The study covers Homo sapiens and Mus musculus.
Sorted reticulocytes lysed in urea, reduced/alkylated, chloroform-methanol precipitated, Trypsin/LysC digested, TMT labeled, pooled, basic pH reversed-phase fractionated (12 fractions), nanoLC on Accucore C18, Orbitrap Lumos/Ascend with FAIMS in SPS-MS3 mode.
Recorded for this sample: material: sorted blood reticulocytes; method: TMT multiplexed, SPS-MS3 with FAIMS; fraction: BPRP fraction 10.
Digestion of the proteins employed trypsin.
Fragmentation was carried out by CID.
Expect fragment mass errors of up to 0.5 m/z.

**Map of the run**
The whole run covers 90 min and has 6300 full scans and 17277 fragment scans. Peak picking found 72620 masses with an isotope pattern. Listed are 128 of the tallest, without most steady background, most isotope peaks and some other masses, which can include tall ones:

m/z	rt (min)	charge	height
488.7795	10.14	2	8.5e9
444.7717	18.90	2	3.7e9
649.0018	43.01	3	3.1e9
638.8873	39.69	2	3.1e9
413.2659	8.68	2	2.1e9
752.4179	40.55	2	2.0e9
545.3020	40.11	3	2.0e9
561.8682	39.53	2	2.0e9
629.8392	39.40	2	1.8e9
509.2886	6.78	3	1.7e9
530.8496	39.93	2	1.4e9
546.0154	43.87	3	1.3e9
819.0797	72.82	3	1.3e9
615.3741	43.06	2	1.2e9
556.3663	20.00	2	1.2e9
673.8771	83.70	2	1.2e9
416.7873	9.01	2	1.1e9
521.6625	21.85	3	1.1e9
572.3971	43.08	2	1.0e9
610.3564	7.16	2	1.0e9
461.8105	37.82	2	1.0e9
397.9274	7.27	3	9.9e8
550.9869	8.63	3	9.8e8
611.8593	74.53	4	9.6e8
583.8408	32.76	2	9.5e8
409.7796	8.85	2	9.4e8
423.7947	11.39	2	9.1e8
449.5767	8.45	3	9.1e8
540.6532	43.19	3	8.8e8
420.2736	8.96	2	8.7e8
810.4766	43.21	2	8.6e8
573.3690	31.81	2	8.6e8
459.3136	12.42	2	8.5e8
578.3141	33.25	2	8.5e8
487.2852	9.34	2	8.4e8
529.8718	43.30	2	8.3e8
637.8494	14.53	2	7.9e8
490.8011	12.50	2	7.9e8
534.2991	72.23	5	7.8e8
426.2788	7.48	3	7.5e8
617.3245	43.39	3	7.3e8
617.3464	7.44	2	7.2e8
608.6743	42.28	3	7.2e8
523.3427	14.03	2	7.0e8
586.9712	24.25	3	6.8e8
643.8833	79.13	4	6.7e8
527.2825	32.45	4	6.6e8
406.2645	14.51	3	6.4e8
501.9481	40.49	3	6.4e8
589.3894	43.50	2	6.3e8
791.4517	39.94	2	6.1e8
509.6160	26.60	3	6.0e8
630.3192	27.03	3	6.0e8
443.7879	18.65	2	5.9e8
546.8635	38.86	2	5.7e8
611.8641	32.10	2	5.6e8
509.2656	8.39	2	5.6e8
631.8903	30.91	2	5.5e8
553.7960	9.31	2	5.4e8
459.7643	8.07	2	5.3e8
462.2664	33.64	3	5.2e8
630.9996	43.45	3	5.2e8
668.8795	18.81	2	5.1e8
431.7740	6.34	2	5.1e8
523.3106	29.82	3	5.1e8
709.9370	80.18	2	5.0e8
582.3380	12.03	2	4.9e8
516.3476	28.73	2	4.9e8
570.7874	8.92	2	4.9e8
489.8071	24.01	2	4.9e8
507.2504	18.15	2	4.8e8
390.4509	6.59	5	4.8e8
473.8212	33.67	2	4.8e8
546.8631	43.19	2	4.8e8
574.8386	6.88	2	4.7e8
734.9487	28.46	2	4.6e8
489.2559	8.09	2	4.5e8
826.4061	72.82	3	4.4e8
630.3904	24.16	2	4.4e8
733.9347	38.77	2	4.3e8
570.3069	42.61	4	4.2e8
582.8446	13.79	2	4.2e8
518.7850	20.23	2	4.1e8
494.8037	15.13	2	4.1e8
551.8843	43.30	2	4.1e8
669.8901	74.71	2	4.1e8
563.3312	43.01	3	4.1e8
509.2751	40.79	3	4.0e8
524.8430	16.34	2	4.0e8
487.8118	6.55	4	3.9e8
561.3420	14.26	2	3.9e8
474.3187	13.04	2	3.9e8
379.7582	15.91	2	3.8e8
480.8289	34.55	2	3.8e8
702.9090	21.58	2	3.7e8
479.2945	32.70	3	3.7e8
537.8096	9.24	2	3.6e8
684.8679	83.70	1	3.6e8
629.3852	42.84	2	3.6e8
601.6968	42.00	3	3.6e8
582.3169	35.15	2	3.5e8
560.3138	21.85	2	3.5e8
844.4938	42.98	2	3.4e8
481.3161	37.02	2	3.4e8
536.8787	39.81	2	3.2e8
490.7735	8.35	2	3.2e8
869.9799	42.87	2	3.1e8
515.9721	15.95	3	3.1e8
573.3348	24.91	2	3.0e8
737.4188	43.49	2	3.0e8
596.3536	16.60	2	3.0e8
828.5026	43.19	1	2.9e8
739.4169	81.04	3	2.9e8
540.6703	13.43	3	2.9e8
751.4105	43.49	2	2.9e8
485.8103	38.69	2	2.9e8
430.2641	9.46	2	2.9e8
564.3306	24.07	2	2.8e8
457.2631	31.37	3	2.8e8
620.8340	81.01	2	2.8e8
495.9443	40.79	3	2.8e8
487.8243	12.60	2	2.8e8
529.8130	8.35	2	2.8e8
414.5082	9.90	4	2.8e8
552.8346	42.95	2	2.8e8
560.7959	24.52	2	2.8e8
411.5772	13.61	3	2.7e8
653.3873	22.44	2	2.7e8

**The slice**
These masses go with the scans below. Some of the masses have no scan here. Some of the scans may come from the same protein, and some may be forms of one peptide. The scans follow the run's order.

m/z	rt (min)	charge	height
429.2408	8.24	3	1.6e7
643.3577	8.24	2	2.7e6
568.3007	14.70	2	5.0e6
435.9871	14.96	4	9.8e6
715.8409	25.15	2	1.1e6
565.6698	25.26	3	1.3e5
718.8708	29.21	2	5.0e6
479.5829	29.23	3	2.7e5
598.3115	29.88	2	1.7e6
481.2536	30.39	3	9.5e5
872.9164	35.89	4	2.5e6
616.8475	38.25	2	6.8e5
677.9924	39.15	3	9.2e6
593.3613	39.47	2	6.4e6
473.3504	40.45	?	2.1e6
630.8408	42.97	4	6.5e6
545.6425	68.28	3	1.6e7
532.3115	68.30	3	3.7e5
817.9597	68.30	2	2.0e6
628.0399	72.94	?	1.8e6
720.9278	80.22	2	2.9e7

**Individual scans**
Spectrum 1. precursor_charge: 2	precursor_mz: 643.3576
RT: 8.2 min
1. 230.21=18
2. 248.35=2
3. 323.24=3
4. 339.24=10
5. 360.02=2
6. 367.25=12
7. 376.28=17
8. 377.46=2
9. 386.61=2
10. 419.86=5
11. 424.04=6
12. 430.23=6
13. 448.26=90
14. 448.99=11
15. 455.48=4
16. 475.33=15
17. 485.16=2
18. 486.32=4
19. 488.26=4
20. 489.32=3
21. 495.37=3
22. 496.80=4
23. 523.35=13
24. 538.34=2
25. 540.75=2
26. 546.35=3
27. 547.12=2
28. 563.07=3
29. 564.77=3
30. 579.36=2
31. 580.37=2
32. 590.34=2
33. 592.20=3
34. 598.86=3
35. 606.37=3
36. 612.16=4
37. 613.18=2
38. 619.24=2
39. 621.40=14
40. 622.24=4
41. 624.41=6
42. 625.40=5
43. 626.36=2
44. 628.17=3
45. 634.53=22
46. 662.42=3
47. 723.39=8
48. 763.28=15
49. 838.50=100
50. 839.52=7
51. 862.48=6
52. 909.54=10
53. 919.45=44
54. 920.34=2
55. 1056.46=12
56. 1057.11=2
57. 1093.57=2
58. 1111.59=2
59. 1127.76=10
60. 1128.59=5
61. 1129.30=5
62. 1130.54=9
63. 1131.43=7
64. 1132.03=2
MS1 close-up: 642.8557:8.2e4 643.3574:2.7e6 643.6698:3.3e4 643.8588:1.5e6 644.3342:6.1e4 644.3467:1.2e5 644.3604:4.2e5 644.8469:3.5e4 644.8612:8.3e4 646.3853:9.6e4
Peak labels:
m/z 448.26: y4
m/z 662.42: y6
m/z 763.28: y7
m/z 862.48: y8
m/z 919.45: y9
m/z 367.25: b1
m/z 523.35: b3
m/z 624.41: b4
m/z 723.39: b5
m/z 838.50: b6
m/z 909.54: b7
m/z 1111.59: b9
m/z 430.23: y4-H2O
m/z 546.35: y5-NH3
m/z 606.37: b4-H2O
m/z 1093.57: b9-H2O
m/z 339.24: a1
m/z 495.37: a3
m/z 634.53: prec-H2O^2
m/z 839.52: b6 iso1
m/z 920.34: y9 iso1
Interpretation: [TMT6plex]-HGVTVDATTR (confident)

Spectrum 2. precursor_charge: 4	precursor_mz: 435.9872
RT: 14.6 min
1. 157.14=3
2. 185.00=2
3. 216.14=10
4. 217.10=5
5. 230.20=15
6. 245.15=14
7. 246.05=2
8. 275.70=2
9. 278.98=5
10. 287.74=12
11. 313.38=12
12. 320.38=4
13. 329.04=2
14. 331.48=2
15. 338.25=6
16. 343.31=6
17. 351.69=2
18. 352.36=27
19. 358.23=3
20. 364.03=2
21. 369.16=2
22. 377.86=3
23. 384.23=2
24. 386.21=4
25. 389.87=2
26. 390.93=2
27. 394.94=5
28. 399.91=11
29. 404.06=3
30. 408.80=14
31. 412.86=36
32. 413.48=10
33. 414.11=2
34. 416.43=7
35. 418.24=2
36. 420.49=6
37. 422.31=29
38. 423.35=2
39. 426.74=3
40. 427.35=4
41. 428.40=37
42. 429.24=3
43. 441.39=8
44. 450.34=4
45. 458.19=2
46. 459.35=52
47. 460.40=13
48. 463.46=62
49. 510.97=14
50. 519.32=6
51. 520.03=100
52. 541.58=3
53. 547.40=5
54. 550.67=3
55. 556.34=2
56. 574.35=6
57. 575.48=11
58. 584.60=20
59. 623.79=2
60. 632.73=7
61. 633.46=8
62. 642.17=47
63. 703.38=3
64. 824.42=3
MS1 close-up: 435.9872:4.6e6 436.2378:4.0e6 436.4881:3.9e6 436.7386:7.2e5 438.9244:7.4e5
Peak labels:
m/z 824.42: y7
m/z 412.86: y7^2
m/z 463.46: y8^2
m/z 520.03: y9^2
m/z 584.60: y10^2
m/z 642.17: y11^2
m/z 428.40: y11^3
m/z 230.20: b2^2
m/z 574.35: b3
m/z 287.74: b3^2
m/z 703.38: b4
m/z 352.36: b4^2
m/z 408.80: b5^2
m/z 157.14: y1-H2O
m/z 510.97: y9-H2O^2
m/z 575.48: y10-H2O^2
m/z 441.39: b2-H2O
m/z 422.31: b9^3 or y11-H2O^3
m/z 459.35: b2 or b6^2
Interpretation: TK[TMT6plex]DELTPLHC[Carbamidomethyl]AAR (confident)

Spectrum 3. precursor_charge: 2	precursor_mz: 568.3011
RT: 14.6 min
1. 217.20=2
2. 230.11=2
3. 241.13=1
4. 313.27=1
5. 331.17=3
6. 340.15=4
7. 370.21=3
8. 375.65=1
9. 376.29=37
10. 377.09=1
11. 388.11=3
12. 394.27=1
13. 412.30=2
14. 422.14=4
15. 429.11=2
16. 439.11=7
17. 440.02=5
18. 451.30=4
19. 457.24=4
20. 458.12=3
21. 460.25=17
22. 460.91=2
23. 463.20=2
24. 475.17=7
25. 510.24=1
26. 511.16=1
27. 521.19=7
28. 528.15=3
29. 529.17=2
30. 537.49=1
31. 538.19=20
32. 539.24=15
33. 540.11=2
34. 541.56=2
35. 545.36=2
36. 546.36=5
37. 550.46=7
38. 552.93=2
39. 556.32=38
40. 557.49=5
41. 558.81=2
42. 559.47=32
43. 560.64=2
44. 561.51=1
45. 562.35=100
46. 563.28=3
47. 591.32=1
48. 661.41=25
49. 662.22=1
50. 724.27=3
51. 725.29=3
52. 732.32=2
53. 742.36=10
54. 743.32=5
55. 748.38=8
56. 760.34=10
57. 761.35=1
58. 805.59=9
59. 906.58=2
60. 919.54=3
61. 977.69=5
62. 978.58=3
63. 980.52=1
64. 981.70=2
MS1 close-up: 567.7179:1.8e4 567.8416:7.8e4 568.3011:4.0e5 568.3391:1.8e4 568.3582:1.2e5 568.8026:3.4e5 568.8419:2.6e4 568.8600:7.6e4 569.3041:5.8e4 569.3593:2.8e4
Peak labels:
m/z 376.29: y1
m/z 562.35: y2
m/z 661.41: y3
m/z 748.38: y4
m/z 805.59: y5
m/z 919.54: y6
m/z 460.25: y6^2
m/z 217.20: b2
m/z 331.17: b3
m/z 388.11: b4
m/z 475.17: b5
m/z 760.34: b7
m/z 545.36: y2-NH3
m/z 370.21: b4-H2O
m/z 457.24: b5-H2O
m/z 556.32: b6-H2O
m/z 742.36: b7-H2O
m/z 559.47: prec-H2O^2
m/z 377.09: y1 iso1
m/z 557.49: b6-H2O iso1
m/z 563.28: y2 iso1
m/z 662.22: y3 iso1
m/z 761.35: b7 iso1
Interpretation: SENGSVWK[TMT6plex] (confident)

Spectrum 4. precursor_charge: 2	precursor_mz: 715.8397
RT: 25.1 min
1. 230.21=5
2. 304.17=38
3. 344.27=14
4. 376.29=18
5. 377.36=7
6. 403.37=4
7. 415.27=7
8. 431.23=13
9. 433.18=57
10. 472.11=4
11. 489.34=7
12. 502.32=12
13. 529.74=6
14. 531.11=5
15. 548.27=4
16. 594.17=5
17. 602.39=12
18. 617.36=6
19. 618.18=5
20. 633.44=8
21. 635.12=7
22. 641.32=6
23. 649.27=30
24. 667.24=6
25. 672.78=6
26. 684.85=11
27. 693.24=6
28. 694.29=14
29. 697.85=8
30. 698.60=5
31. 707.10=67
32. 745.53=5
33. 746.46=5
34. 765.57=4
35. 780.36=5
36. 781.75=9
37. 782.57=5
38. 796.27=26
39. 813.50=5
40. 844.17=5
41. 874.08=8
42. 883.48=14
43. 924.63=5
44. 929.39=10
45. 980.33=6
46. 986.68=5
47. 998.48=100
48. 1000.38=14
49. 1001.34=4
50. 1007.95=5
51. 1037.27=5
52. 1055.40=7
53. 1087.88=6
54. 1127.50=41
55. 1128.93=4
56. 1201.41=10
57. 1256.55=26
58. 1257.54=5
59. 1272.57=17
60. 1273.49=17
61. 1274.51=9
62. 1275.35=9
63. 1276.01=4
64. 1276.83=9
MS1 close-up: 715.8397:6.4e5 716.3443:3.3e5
Peak labels:
m/z 304.17: y2
m/z 433.18: y3
m/z 548.27: y4
m/z 929.39: y7
m/z 1000.38: y8
m/z 344.27: b1
m/z 431.23: b2
m/z 502.32: b3
m/z 649.27: b4
m/z 796.27: b5
m/z 883.48: b6
m/z 998.48: b7
m/z 1127.50: b8
m/z 1256.55: b9
m/z 415.27: y3-H2O
m/z 531.11: y4-NH3
m/z 617.36: y5-H2O
m/z 403.37: a2
m/z 707.10: prec-H2O^2
m/z 1001.34: y8 iso1
m/z 1257.54: b9 iso1
Interpretation: [TMT6plex]-NSAFFSDEER (confident)

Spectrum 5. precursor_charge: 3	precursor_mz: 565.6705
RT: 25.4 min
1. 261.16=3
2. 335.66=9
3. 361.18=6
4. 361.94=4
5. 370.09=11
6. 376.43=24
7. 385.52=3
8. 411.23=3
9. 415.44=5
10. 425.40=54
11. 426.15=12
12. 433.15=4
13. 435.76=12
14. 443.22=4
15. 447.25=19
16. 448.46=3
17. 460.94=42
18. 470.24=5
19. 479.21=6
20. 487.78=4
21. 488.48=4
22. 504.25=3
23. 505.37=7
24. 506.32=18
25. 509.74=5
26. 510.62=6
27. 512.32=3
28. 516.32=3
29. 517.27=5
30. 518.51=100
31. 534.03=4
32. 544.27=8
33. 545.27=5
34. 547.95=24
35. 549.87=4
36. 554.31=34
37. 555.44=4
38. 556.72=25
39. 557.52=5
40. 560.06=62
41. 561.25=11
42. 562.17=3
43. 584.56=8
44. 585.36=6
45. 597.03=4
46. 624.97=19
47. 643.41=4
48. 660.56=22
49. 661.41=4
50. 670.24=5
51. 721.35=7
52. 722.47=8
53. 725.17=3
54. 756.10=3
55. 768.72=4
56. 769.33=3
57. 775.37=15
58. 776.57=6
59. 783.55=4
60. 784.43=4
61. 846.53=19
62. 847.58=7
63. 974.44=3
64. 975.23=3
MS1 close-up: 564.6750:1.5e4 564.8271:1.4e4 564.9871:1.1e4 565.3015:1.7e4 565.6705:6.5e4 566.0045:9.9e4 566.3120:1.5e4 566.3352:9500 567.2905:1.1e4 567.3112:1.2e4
Peak labels:
m/z 376.43: y1
m/z 447.25: y2
m/z 775.37: y5
m/z 846.53: y6
m/z 974.44: y7
m/z 487.78: y7^2
m/z 556.72: y8^2
m/z 721.35: b4
m/z 425.40: b5^2
m/z 460.94: b6^2
m/z 518.51: b7^2
m/z 624.97: b9^2
m/z 660.56: y4 or b10^2
m/z 560.06: prec-H2O^3
m/z 776.57: y5 iso1
m/z 847.58: y6 iso1
Interpretation: [TMT6plex]-LLQHQADVNAK[TMT6plex] (confident)

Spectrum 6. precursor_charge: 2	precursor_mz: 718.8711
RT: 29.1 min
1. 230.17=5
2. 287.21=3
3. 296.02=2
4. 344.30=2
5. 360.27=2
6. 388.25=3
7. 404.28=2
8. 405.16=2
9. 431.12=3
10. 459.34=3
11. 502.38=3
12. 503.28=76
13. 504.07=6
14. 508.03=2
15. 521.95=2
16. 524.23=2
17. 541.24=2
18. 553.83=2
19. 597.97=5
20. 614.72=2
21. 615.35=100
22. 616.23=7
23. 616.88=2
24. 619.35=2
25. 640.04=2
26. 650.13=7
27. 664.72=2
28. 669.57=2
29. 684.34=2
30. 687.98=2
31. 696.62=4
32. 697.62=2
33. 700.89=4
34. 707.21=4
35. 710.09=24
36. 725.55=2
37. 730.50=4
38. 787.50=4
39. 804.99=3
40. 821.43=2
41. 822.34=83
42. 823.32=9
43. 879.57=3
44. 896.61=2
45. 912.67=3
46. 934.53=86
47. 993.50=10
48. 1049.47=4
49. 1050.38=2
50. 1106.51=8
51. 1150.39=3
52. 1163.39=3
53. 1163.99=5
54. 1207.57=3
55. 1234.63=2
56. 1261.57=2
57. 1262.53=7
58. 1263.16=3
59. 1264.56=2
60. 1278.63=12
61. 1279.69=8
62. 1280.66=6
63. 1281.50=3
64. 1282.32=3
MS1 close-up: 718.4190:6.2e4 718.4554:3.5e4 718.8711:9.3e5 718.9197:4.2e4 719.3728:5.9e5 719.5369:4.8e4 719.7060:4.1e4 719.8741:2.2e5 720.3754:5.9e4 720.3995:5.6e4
Peak labels:
m/z 615.35: y6
m/z 730.50: y7
m/z 787.50: y8
m/z 934.53: y9
m/z 1049.47: y10
m/z 287.21: b1
m/z 388.25: b2
m/z 503.28: b3
m/z 707.21: b5
m/z 822.34: b6
m/z 879.57: b7
m/z 993.50: b8
m/z 1106.51: b9
m/z 1163.39: b10
m/z 1262.53: b11
m/z 541.24: y5-NH3
m/z 360.27: a2
m/z 710.09: prec-H2O^2
m/z 616.23: y6 iso1
m/z 823.32: b6 iso1
m/z 1050.38: y10 iso1
Interpretation: [TMT6plex]-GTDFGDGNLGVR (confident)

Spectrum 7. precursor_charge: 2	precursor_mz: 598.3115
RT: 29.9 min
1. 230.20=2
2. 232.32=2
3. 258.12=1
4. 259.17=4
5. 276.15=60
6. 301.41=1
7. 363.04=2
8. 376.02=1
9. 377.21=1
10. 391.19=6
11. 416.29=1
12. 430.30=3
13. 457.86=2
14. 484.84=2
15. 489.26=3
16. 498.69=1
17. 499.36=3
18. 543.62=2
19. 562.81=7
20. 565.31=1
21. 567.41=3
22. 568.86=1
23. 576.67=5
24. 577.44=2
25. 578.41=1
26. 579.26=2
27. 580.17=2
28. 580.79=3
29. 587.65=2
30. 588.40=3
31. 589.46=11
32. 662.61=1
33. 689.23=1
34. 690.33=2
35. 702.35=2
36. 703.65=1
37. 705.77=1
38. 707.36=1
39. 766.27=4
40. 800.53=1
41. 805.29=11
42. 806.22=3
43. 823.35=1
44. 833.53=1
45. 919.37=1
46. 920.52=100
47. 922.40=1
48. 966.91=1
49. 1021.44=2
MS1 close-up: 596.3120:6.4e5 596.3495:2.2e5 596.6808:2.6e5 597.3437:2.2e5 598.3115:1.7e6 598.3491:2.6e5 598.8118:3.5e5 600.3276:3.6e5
Peak labels:
m/z 276.15: y2
m/z 391.19: y3
m/z 766.27: y6
m/z 430.30: b2
m/z 690.33: b4
m/z 805.29: b5
m/z 920.52: b6
m/z 259.17: y2-NH3
m/z 489.26: y4-NH3
m/z 589.46: prec-H2O^2
m/z 806.22: b5 iso1
Interpretation: [TMT6plex]-AELFDDTR (confident)

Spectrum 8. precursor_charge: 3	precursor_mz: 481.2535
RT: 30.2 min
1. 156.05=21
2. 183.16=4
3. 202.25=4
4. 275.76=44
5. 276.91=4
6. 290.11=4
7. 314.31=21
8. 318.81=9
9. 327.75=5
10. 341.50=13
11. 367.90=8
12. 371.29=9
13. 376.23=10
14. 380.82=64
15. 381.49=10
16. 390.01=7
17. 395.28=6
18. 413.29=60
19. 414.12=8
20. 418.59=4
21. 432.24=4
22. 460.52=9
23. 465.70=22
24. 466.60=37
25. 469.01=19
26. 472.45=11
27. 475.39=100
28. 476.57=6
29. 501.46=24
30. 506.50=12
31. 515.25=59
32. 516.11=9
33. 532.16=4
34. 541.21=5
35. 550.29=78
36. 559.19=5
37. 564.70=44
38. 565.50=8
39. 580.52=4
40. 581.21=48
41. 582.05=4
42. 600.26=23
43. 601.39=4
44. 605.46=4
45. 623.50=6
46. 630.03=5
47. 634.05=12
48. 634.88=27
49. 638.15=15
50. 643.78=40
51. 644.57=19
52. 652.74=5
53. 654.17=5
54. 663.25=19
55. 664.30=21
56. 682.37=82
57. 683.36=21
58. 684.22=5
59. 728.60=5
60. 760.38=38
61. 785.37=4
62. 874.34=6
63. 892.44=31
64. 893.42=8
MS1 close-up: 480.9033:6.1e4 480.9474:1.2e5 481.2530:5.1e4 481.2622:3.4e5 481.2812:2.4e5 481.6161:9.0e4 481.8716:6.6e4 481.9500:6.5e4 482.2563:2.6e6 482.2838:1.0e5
Peak labels:
m/z 156.05: y1
m/z 314.31: y3
m/z 413.29: y4
m/z 550.29: y5
m/z 275.76: y5^2
m/z 663.25: y6
m/z 760.38: y7
m/z 380.82: y7^2
m/z 541.21: y10^2
m/z 581.21: b3
m/z 682.37: b4
m/z 892.44: b6
m/z 515.25: b7^2
m/z 564.70: b8^2
m/z 600.26: b9^2
m/z 643.78: b10^2
m/z 395.28: y4-H2O
m/z 664.30: b4-H2O
m/z 506.50: b7-H2O^2
m/z 634.88: b10-H2O^2
m/z 475.39: prec-H2O^3
m/z 414.12: y4 iso1
m/z 582.05: b3 iso1
m/z 683.36: b4 iso1
m/z 893.42: b6 iso1
Interpretation: [TMT6plex]-MGYTPLHVASH (confident)

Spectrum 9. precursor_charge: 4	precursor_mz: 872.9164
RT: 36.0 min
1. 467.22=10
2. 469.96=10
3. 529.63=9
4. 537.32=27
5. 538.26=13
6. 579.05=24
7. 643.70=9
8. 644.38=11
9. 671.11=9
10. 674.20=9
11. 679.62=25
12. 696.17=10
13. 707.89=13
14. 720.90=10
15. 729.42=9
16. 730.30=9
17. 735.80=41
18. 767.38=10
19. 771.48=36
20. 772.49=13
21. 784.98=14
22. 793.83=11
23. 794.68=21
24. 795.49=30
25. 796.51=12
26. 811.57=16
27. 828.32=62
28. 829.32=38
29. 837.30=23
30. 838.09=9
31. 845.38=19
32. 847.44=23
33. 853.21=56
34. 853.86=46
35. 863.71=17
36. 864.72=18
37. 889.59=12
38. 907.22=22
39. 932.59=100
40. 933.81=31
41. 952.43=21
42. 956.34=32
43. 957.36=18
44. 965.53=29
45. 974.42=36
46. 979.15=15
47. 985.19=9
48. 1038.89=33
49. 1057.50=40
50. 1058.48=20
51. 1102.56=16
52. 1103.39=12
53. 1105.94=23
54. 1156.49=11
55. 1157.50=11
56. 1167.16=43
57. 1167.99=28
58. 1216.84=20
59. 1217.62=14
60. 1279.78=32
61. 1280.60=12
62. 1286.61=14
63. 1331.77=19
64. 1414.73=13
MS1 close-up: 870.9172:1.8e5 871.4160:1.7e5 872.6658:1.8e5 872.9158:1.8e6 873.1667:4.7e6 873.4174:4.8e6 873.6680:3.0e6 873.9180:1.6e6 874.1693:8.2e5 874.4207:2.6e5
Peak labels: nothing assigned
Interpretation: no confident match

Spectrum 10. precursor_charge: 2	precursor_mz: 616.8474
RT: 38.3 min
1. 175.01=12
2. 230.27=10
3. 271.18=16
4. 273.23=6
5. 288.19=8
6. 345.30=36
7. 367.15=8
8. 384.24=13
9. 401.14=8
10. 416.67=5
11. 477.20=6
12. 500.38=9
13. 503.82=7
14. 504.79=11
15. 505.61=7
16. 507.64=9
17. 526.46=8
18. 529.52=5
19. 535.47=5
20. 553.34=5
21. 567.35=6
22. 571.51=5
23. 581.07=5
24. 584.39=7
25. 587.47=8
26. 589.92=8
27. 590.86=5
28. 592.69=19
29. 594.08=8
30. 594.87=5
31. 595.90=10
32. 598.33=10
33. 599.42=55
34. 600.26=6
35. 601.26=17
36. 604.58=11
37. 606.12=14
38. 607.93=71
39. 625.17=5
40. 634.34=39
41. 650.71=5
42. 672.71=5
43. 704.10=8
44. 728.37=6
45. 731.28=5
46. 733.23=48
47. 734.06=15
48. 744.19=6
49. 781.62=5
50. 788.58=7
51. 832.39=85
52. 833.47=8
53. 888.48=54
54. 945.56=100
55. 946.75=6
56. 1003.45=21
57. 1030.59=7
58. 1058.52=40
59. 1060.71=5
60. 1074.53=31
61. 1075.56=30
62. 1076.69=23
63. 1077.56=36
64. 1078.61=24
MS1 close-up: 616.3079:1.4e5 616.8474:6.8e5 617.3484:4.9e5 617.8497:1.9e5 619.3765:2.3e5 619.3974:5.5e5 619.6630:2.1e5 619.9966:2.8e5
Peak labels:
m/z 175.01: y1
m/z 288.19: y2
m/z 401.14: y3
m/z 500.38: y4
m/z 599.42: y5
m/z 728.37: y6
m/z 888.48: y7
m/z 345.30: b1
m/z 634.34: b3
m/z 733.23: b4
m/z 832.39: b5
m/z 945.56: b6
m/z 1058.52: b7
m/z 271.18: y2-NH3
m/z 384.24: y3-NH3
m/z 477.20: a2
m/z 606.12: a3
m/z 1030.59: a7
m/z 607.93: prec-H2O^2
m/z 600.26: y5 iso1
m/z 734.06: b4 iso1
m/z 833.47: b5 iso1
m/z 946.75: b6 iso1
Interpretation: [TMT6plex]-DC[Carbamidomethyl]EVVLLR (confident)

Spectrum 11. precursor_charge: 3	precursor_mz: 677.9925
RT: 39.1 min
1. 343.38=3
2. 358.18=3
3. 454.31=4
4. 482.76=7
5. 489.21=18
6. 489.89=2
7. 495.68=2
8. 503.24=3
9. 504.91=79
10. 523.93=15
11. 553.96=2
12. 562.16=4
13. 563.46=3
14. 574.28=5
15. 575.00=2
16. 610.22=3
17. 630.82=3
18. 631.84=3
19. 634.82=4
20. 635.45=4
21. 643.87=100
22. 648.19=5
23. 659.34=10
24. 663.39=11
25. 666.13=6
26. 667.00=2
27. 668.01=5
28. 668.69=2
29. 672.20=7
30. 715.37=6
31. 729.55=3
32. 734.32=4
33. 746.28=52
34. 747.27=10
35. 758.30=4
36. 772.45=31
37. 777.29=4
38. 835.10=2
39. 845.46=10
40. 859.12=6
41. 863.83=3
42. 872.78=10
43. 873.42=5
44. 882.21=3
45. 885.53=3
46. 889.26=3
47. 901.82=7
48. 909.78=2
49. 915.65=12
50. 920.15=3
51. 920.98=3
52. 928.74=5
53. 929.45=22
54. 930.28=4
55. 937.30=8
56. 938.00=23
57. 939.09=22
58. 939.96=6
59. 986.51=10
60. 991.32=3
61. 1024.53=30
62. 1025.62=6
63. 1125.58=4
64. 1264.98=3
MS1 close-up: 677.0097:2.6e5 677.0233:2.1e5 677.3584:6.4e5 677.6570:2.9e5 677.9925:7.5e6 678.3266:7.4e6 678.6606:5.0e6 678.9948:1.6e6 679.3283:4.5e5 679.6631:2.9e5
Peak labels: nothing assigned
Interpretation: no peptide assigned

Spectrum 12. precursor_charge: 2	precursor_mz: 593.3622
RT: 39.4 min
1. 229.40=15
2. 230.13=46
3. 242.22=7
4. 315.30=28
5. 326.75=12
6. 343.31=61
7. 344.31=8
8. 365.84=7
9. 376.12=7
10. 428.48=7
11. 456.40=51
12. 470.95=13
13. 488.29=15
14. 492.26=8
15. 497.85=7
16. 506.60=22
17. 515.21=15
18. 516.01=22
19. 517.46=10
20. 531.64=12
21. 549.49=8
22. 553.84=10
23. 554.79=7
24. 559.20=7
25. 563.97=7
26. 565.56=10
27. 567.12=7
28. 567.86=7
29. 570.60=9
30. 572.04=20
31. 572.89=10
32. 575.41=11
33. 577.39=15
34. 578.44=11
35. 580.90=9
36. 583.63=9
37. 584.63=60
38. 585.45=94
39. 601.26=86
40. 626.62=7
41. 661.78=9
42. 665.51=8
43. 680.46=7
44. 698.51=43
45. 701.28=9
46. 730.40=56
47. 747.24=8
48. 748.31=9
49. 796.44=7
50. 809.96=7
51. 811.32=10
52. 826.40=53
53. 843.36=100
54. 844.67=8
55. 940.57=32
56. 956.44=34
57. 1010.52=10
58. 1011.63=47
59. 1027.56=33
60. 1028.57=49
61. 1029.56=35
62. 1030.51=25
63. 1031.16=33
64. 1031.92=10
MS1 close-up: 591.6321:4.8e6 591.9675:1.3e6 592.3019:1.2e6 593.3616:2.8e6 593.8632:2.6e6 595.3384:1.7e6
Peak labels:
m/z 488.29: y4
m/z 601.26: y5
m/z 730.40: y6
m/z 365.84: y6^2
m/z 843.36: y7
m/z 343.31: b1
m/z 456.40: b2
m/z 585.45: b3
m/z 698.51: b4
m/z 940.57: b6
m/z 1011.63: b7
m/z 680.46: b4-H2O
m/z 315.30: a1
m/z 428.48: a2
m/z 584.63: prec-H2O^2
Interpretation: [TMT6plex]-LLELQNAR (confident)

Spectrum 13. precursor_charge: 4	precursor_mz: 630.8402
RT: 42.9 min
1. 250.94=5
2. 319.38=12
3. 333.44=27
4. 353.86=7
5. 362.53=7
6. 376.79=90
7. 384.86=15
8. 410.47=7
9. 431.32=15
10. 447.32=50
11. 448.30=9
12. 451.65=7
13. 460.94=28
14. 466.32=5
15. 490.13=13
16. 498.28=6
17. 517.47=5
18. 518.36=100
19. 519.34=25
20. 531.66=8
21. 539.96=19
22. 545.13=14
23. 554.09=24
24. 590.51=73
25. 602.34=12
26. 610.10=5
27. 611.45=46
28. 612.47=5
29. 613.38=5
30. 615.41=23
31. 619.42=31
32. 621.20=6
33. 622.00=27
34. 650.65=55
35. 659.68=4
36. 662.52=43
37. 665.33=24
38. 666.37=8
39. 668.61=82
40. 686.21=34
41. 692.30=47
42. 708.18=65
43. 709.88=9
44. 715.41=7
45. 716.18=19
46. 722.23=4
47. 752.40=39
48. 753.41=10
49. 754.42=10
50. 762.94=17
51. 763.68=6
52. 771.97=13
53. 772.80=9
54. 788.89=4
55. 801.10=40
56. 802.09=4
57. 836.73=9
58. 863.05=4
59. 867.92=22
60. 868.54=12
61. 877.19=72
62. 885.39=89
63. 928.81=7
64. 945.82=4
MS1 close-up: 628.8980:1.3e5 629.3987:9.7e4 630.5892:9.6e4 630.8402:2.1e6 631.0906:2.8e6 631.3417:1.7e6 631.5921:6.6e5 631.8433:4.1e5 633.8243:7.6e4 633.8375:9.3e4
Peak labels:
m/z 447.32: y2
m/z 518.36: y3
m/z 384.86: y5^2
m/z 622.00: y9^2
m/z 650.65: y10^2
m/z 708.18: y11^2
m/z 801.10: y12^2
m/z 836.73: y13^2
m/z 885.39: y14^2
m/z 590.51: y14^3
m/z 928.81: y15^2
m/z 619.42: y15^3
m/z 431.32: b3
m/z 665.33: b5
m/z 333.44: b5^2
m/z 752.40: b6
m/z 376.79: b6^2
m/z 460.94: b8^2
m/z 554.09: b9^2
m/z 611.45: b10^2
m/z 771.97: b13^2
m/z 877.19: b15^2
m/z 668.61: b17^3
m/z 692.30: b18^3
m/z 602.34: b10-H2O^2
m/z 762.94: b13-H2O^2
m/z 867.92: b15-H2O^2
m/z 448.30: y2 iso1
m/z 519.34: y3 iso1
m/z 666.37: b5 iso1
m/z 753.41: b6 iso1
Interpretation: [TMT6plex]-GGSPHSPAWN[Deamidated]GYTPLHIAAK[TMT6plex] (confident)

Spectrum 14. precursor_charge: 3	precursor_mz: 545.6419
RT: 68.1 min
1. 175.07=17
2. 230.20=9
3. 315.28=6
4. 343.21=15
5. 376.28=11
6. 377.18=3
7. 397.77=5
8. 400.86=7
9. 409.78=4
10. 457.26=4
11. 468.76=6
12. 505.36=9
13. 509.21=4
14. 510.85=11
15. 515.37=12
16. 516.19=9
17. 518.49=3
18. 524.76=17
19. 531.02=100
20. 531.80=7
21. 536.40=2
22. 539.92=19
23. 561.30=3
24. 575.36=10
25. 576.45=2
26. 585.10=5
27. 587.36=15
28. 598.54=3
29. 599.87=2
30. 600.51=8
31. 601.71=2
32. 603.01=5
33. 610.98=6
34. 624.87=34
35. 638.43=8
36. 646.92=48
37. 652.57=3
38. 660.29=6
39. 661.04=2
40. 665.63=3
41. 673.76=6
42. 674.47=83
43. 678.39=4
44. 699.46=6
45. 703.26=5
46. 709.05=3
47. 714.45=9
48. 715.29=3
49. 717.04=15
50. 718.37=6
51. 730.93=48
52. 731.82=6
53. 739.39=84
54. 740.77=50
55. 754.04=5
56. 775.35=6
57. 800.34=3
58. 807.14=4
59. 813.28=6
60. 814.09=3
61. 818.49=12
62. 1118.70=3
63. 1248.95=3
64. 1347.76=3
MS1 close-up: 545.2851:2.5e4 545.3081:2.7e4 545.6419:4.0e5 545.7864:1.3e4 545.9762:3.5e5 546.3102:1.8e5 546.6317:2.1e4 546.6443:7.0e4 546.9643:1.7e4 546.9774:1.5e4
Peak labels:
m/z 175.07: y1
m/z 587.36: y5
m/z 468.76: y8^2
m/z 518.49: y9^2
m/z 598.54: y10^2
m/z 646.92: y11^2
m/z 343.21: b1
m/z 600.51: b3
m/z 699.46: b4
m/z 800.34: b5
m/z 524.76: b7^2
m/z 575.36: b8^2
m/z 624.87: b9^2
m/z 1347.76: b10
m/z 674.47: b10^2
m/z 730.93: b11^2
m/z 818.49: y7-NH3
m/z 315.28: a1
m/z 539.92: prec-H2O^3
Interpretation: [TMT6plex]-IPC[Carbamidomethyl]VTPETVVIR, carrying a sodium ion in place of a proton (+21.982 Da) at an undetermined site (probable)

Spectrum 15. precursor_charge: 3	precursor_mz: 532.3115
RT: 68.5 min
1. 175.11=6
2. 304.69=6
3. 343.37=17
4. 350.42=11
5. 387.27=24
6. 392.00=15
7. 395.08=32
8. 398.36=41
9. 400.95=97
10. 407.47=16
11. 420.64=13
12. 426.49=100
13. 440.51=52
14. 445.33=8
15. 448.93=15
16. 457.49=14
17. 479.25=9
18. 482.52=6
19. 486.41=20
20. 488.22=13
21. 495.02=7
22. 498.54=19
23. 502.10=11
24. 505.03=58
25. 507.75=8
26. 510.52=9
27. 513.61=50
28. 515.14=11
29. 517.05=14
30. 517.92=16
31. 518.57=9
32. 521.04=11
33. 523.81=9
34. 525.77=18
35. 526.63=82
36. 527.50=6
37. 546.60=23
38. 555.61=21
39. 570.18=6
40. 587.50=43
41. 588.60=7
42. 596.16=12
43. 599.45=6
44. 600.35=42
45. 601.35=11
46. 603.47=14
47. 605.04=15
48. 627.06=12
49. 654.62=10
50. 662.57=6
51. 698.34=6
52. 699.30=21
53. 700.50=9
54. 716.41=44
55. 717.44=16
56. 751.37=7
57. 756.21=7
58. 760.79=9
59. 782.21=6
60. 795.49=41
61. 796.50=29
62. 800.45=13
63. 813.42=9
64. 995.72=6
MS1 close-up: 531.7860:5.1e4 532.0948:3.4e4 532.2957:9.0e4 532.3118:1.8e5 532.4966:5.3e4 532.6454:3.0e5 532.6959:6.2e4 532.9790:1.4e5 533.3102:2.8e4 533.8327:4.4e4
Peak labels: nothing assigned
Interpretation: unidentified

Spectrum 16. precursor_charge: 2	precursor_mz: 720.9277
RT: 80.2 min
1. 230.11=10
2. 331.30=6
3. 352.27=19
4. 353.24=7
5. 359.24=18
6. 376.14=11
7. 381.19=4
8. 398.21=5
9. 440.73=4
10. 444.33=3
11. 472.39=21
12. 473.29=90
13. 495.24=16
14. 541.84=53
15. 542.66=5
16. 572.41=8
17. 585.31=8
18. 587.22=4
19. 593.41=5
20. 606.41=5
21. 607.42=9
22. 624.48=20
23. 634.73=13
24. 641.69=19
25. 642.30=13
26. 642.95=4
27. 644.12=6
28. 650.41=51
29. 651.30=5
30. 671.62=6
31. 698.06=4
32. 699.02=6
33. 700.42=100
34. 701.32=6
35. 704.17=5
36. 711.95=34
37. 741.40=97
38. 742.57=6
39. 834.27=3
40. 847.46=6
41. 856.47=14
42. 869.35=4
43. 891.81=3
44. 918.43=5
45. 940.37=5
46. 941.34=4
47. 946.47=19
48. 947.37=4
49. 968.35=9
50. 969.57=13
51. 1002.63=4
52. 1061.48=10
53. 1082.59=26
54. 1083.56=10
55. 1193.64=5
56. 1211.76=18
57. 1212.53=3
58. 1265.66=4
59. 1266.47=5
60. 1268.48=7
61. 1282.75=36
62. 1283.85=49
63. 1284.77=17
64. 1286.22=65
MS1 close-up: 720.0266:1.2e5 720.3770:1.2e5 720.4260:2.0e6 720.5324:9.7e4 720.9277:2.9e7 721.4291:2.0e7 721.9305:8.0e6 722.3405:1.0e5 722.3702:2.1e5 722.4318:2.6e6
Peak labels: nothing assigned
Interpretation: unassigned

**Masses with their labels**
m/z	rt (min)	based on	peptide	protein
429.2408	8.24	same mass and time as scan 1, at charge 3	[TMT6plex]-HGVTVDATTR	Ank1
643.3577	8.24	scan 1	[TMT6plex]-HGVTVDATTR	Ank1
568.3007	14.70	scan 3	SENGSVWK[TMT6plex]	Ank1
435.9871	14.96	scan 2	TK[TMT6plex]DELTPLHC[Carbamidomethyl]AAR	Ank1
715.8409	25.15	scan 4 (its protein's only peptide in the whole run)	[TMT6plex]-NSAFFSDEER	Sh3tc2 (rests on one peptide)
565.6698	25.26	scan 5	[TMT6plex]-LLQHQADVNAK[TMT6plex]	Ank1
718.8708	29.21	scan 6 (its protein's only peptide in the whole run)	[TMT6plex]-GTDFGDGNLGVR	Eef2k (rests on one peptide)
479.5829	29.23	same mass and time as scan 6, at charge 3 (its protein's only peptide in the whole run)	[TMT6plex]-GTDFGDGNLGVR	Eef2k (rests on one peptide)
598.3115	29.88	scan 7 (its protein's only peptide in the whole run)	[TMT6plex]-AELFDDTR	Ttf2 (rests on one peptide)
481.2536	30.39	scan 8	[TMT6plex]-MGYTPLHVASH	Ank1
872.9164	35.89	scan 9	unassigned	-
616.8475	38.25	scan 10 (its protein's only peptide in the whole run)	[TMT6plex]-DC[Carbamidomethyl]EVVLLR	Atp13a3 (rests on one peptide)
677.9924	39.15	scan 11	unassigned	-
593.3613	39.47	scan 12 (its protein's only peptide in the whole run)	[TMT6plex]-LLELQNAR	Tars2 (rests on one peptide)
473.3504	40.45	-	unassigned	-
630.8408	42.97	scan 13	[TMT6plex]-GGSPHSPAWN[Deamidated]GYTPLHIAAK[TMT6plex]	Ank1
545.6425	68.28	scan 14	[TMT6plex]-IPC[Carbamidomethyl]VTPETVVIR with a sodium ion in place of a proton (+21.982 Da); the site is not settled	Ank1
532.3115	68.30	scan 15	unassigned	-
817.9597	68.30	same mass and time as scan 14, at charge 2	[TMT6plex]-IPC[Carbamidomethyl]VTPETVVIR plus a sodium ion in place of a proton (+21.982 Da), site not determined	Ank1
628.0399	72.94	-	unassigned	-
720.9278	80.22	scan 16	unassigned	-

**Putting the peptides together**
- Scans 1, 2, 3, 5, 8, 13 and 14: 7 peptides of Ankyrin-1 (Ank1, Q02357). These scans cover residues 265-277, 588-607, 686-706, 716-726, 858-869 and 1007-1014 of its 1862 residues.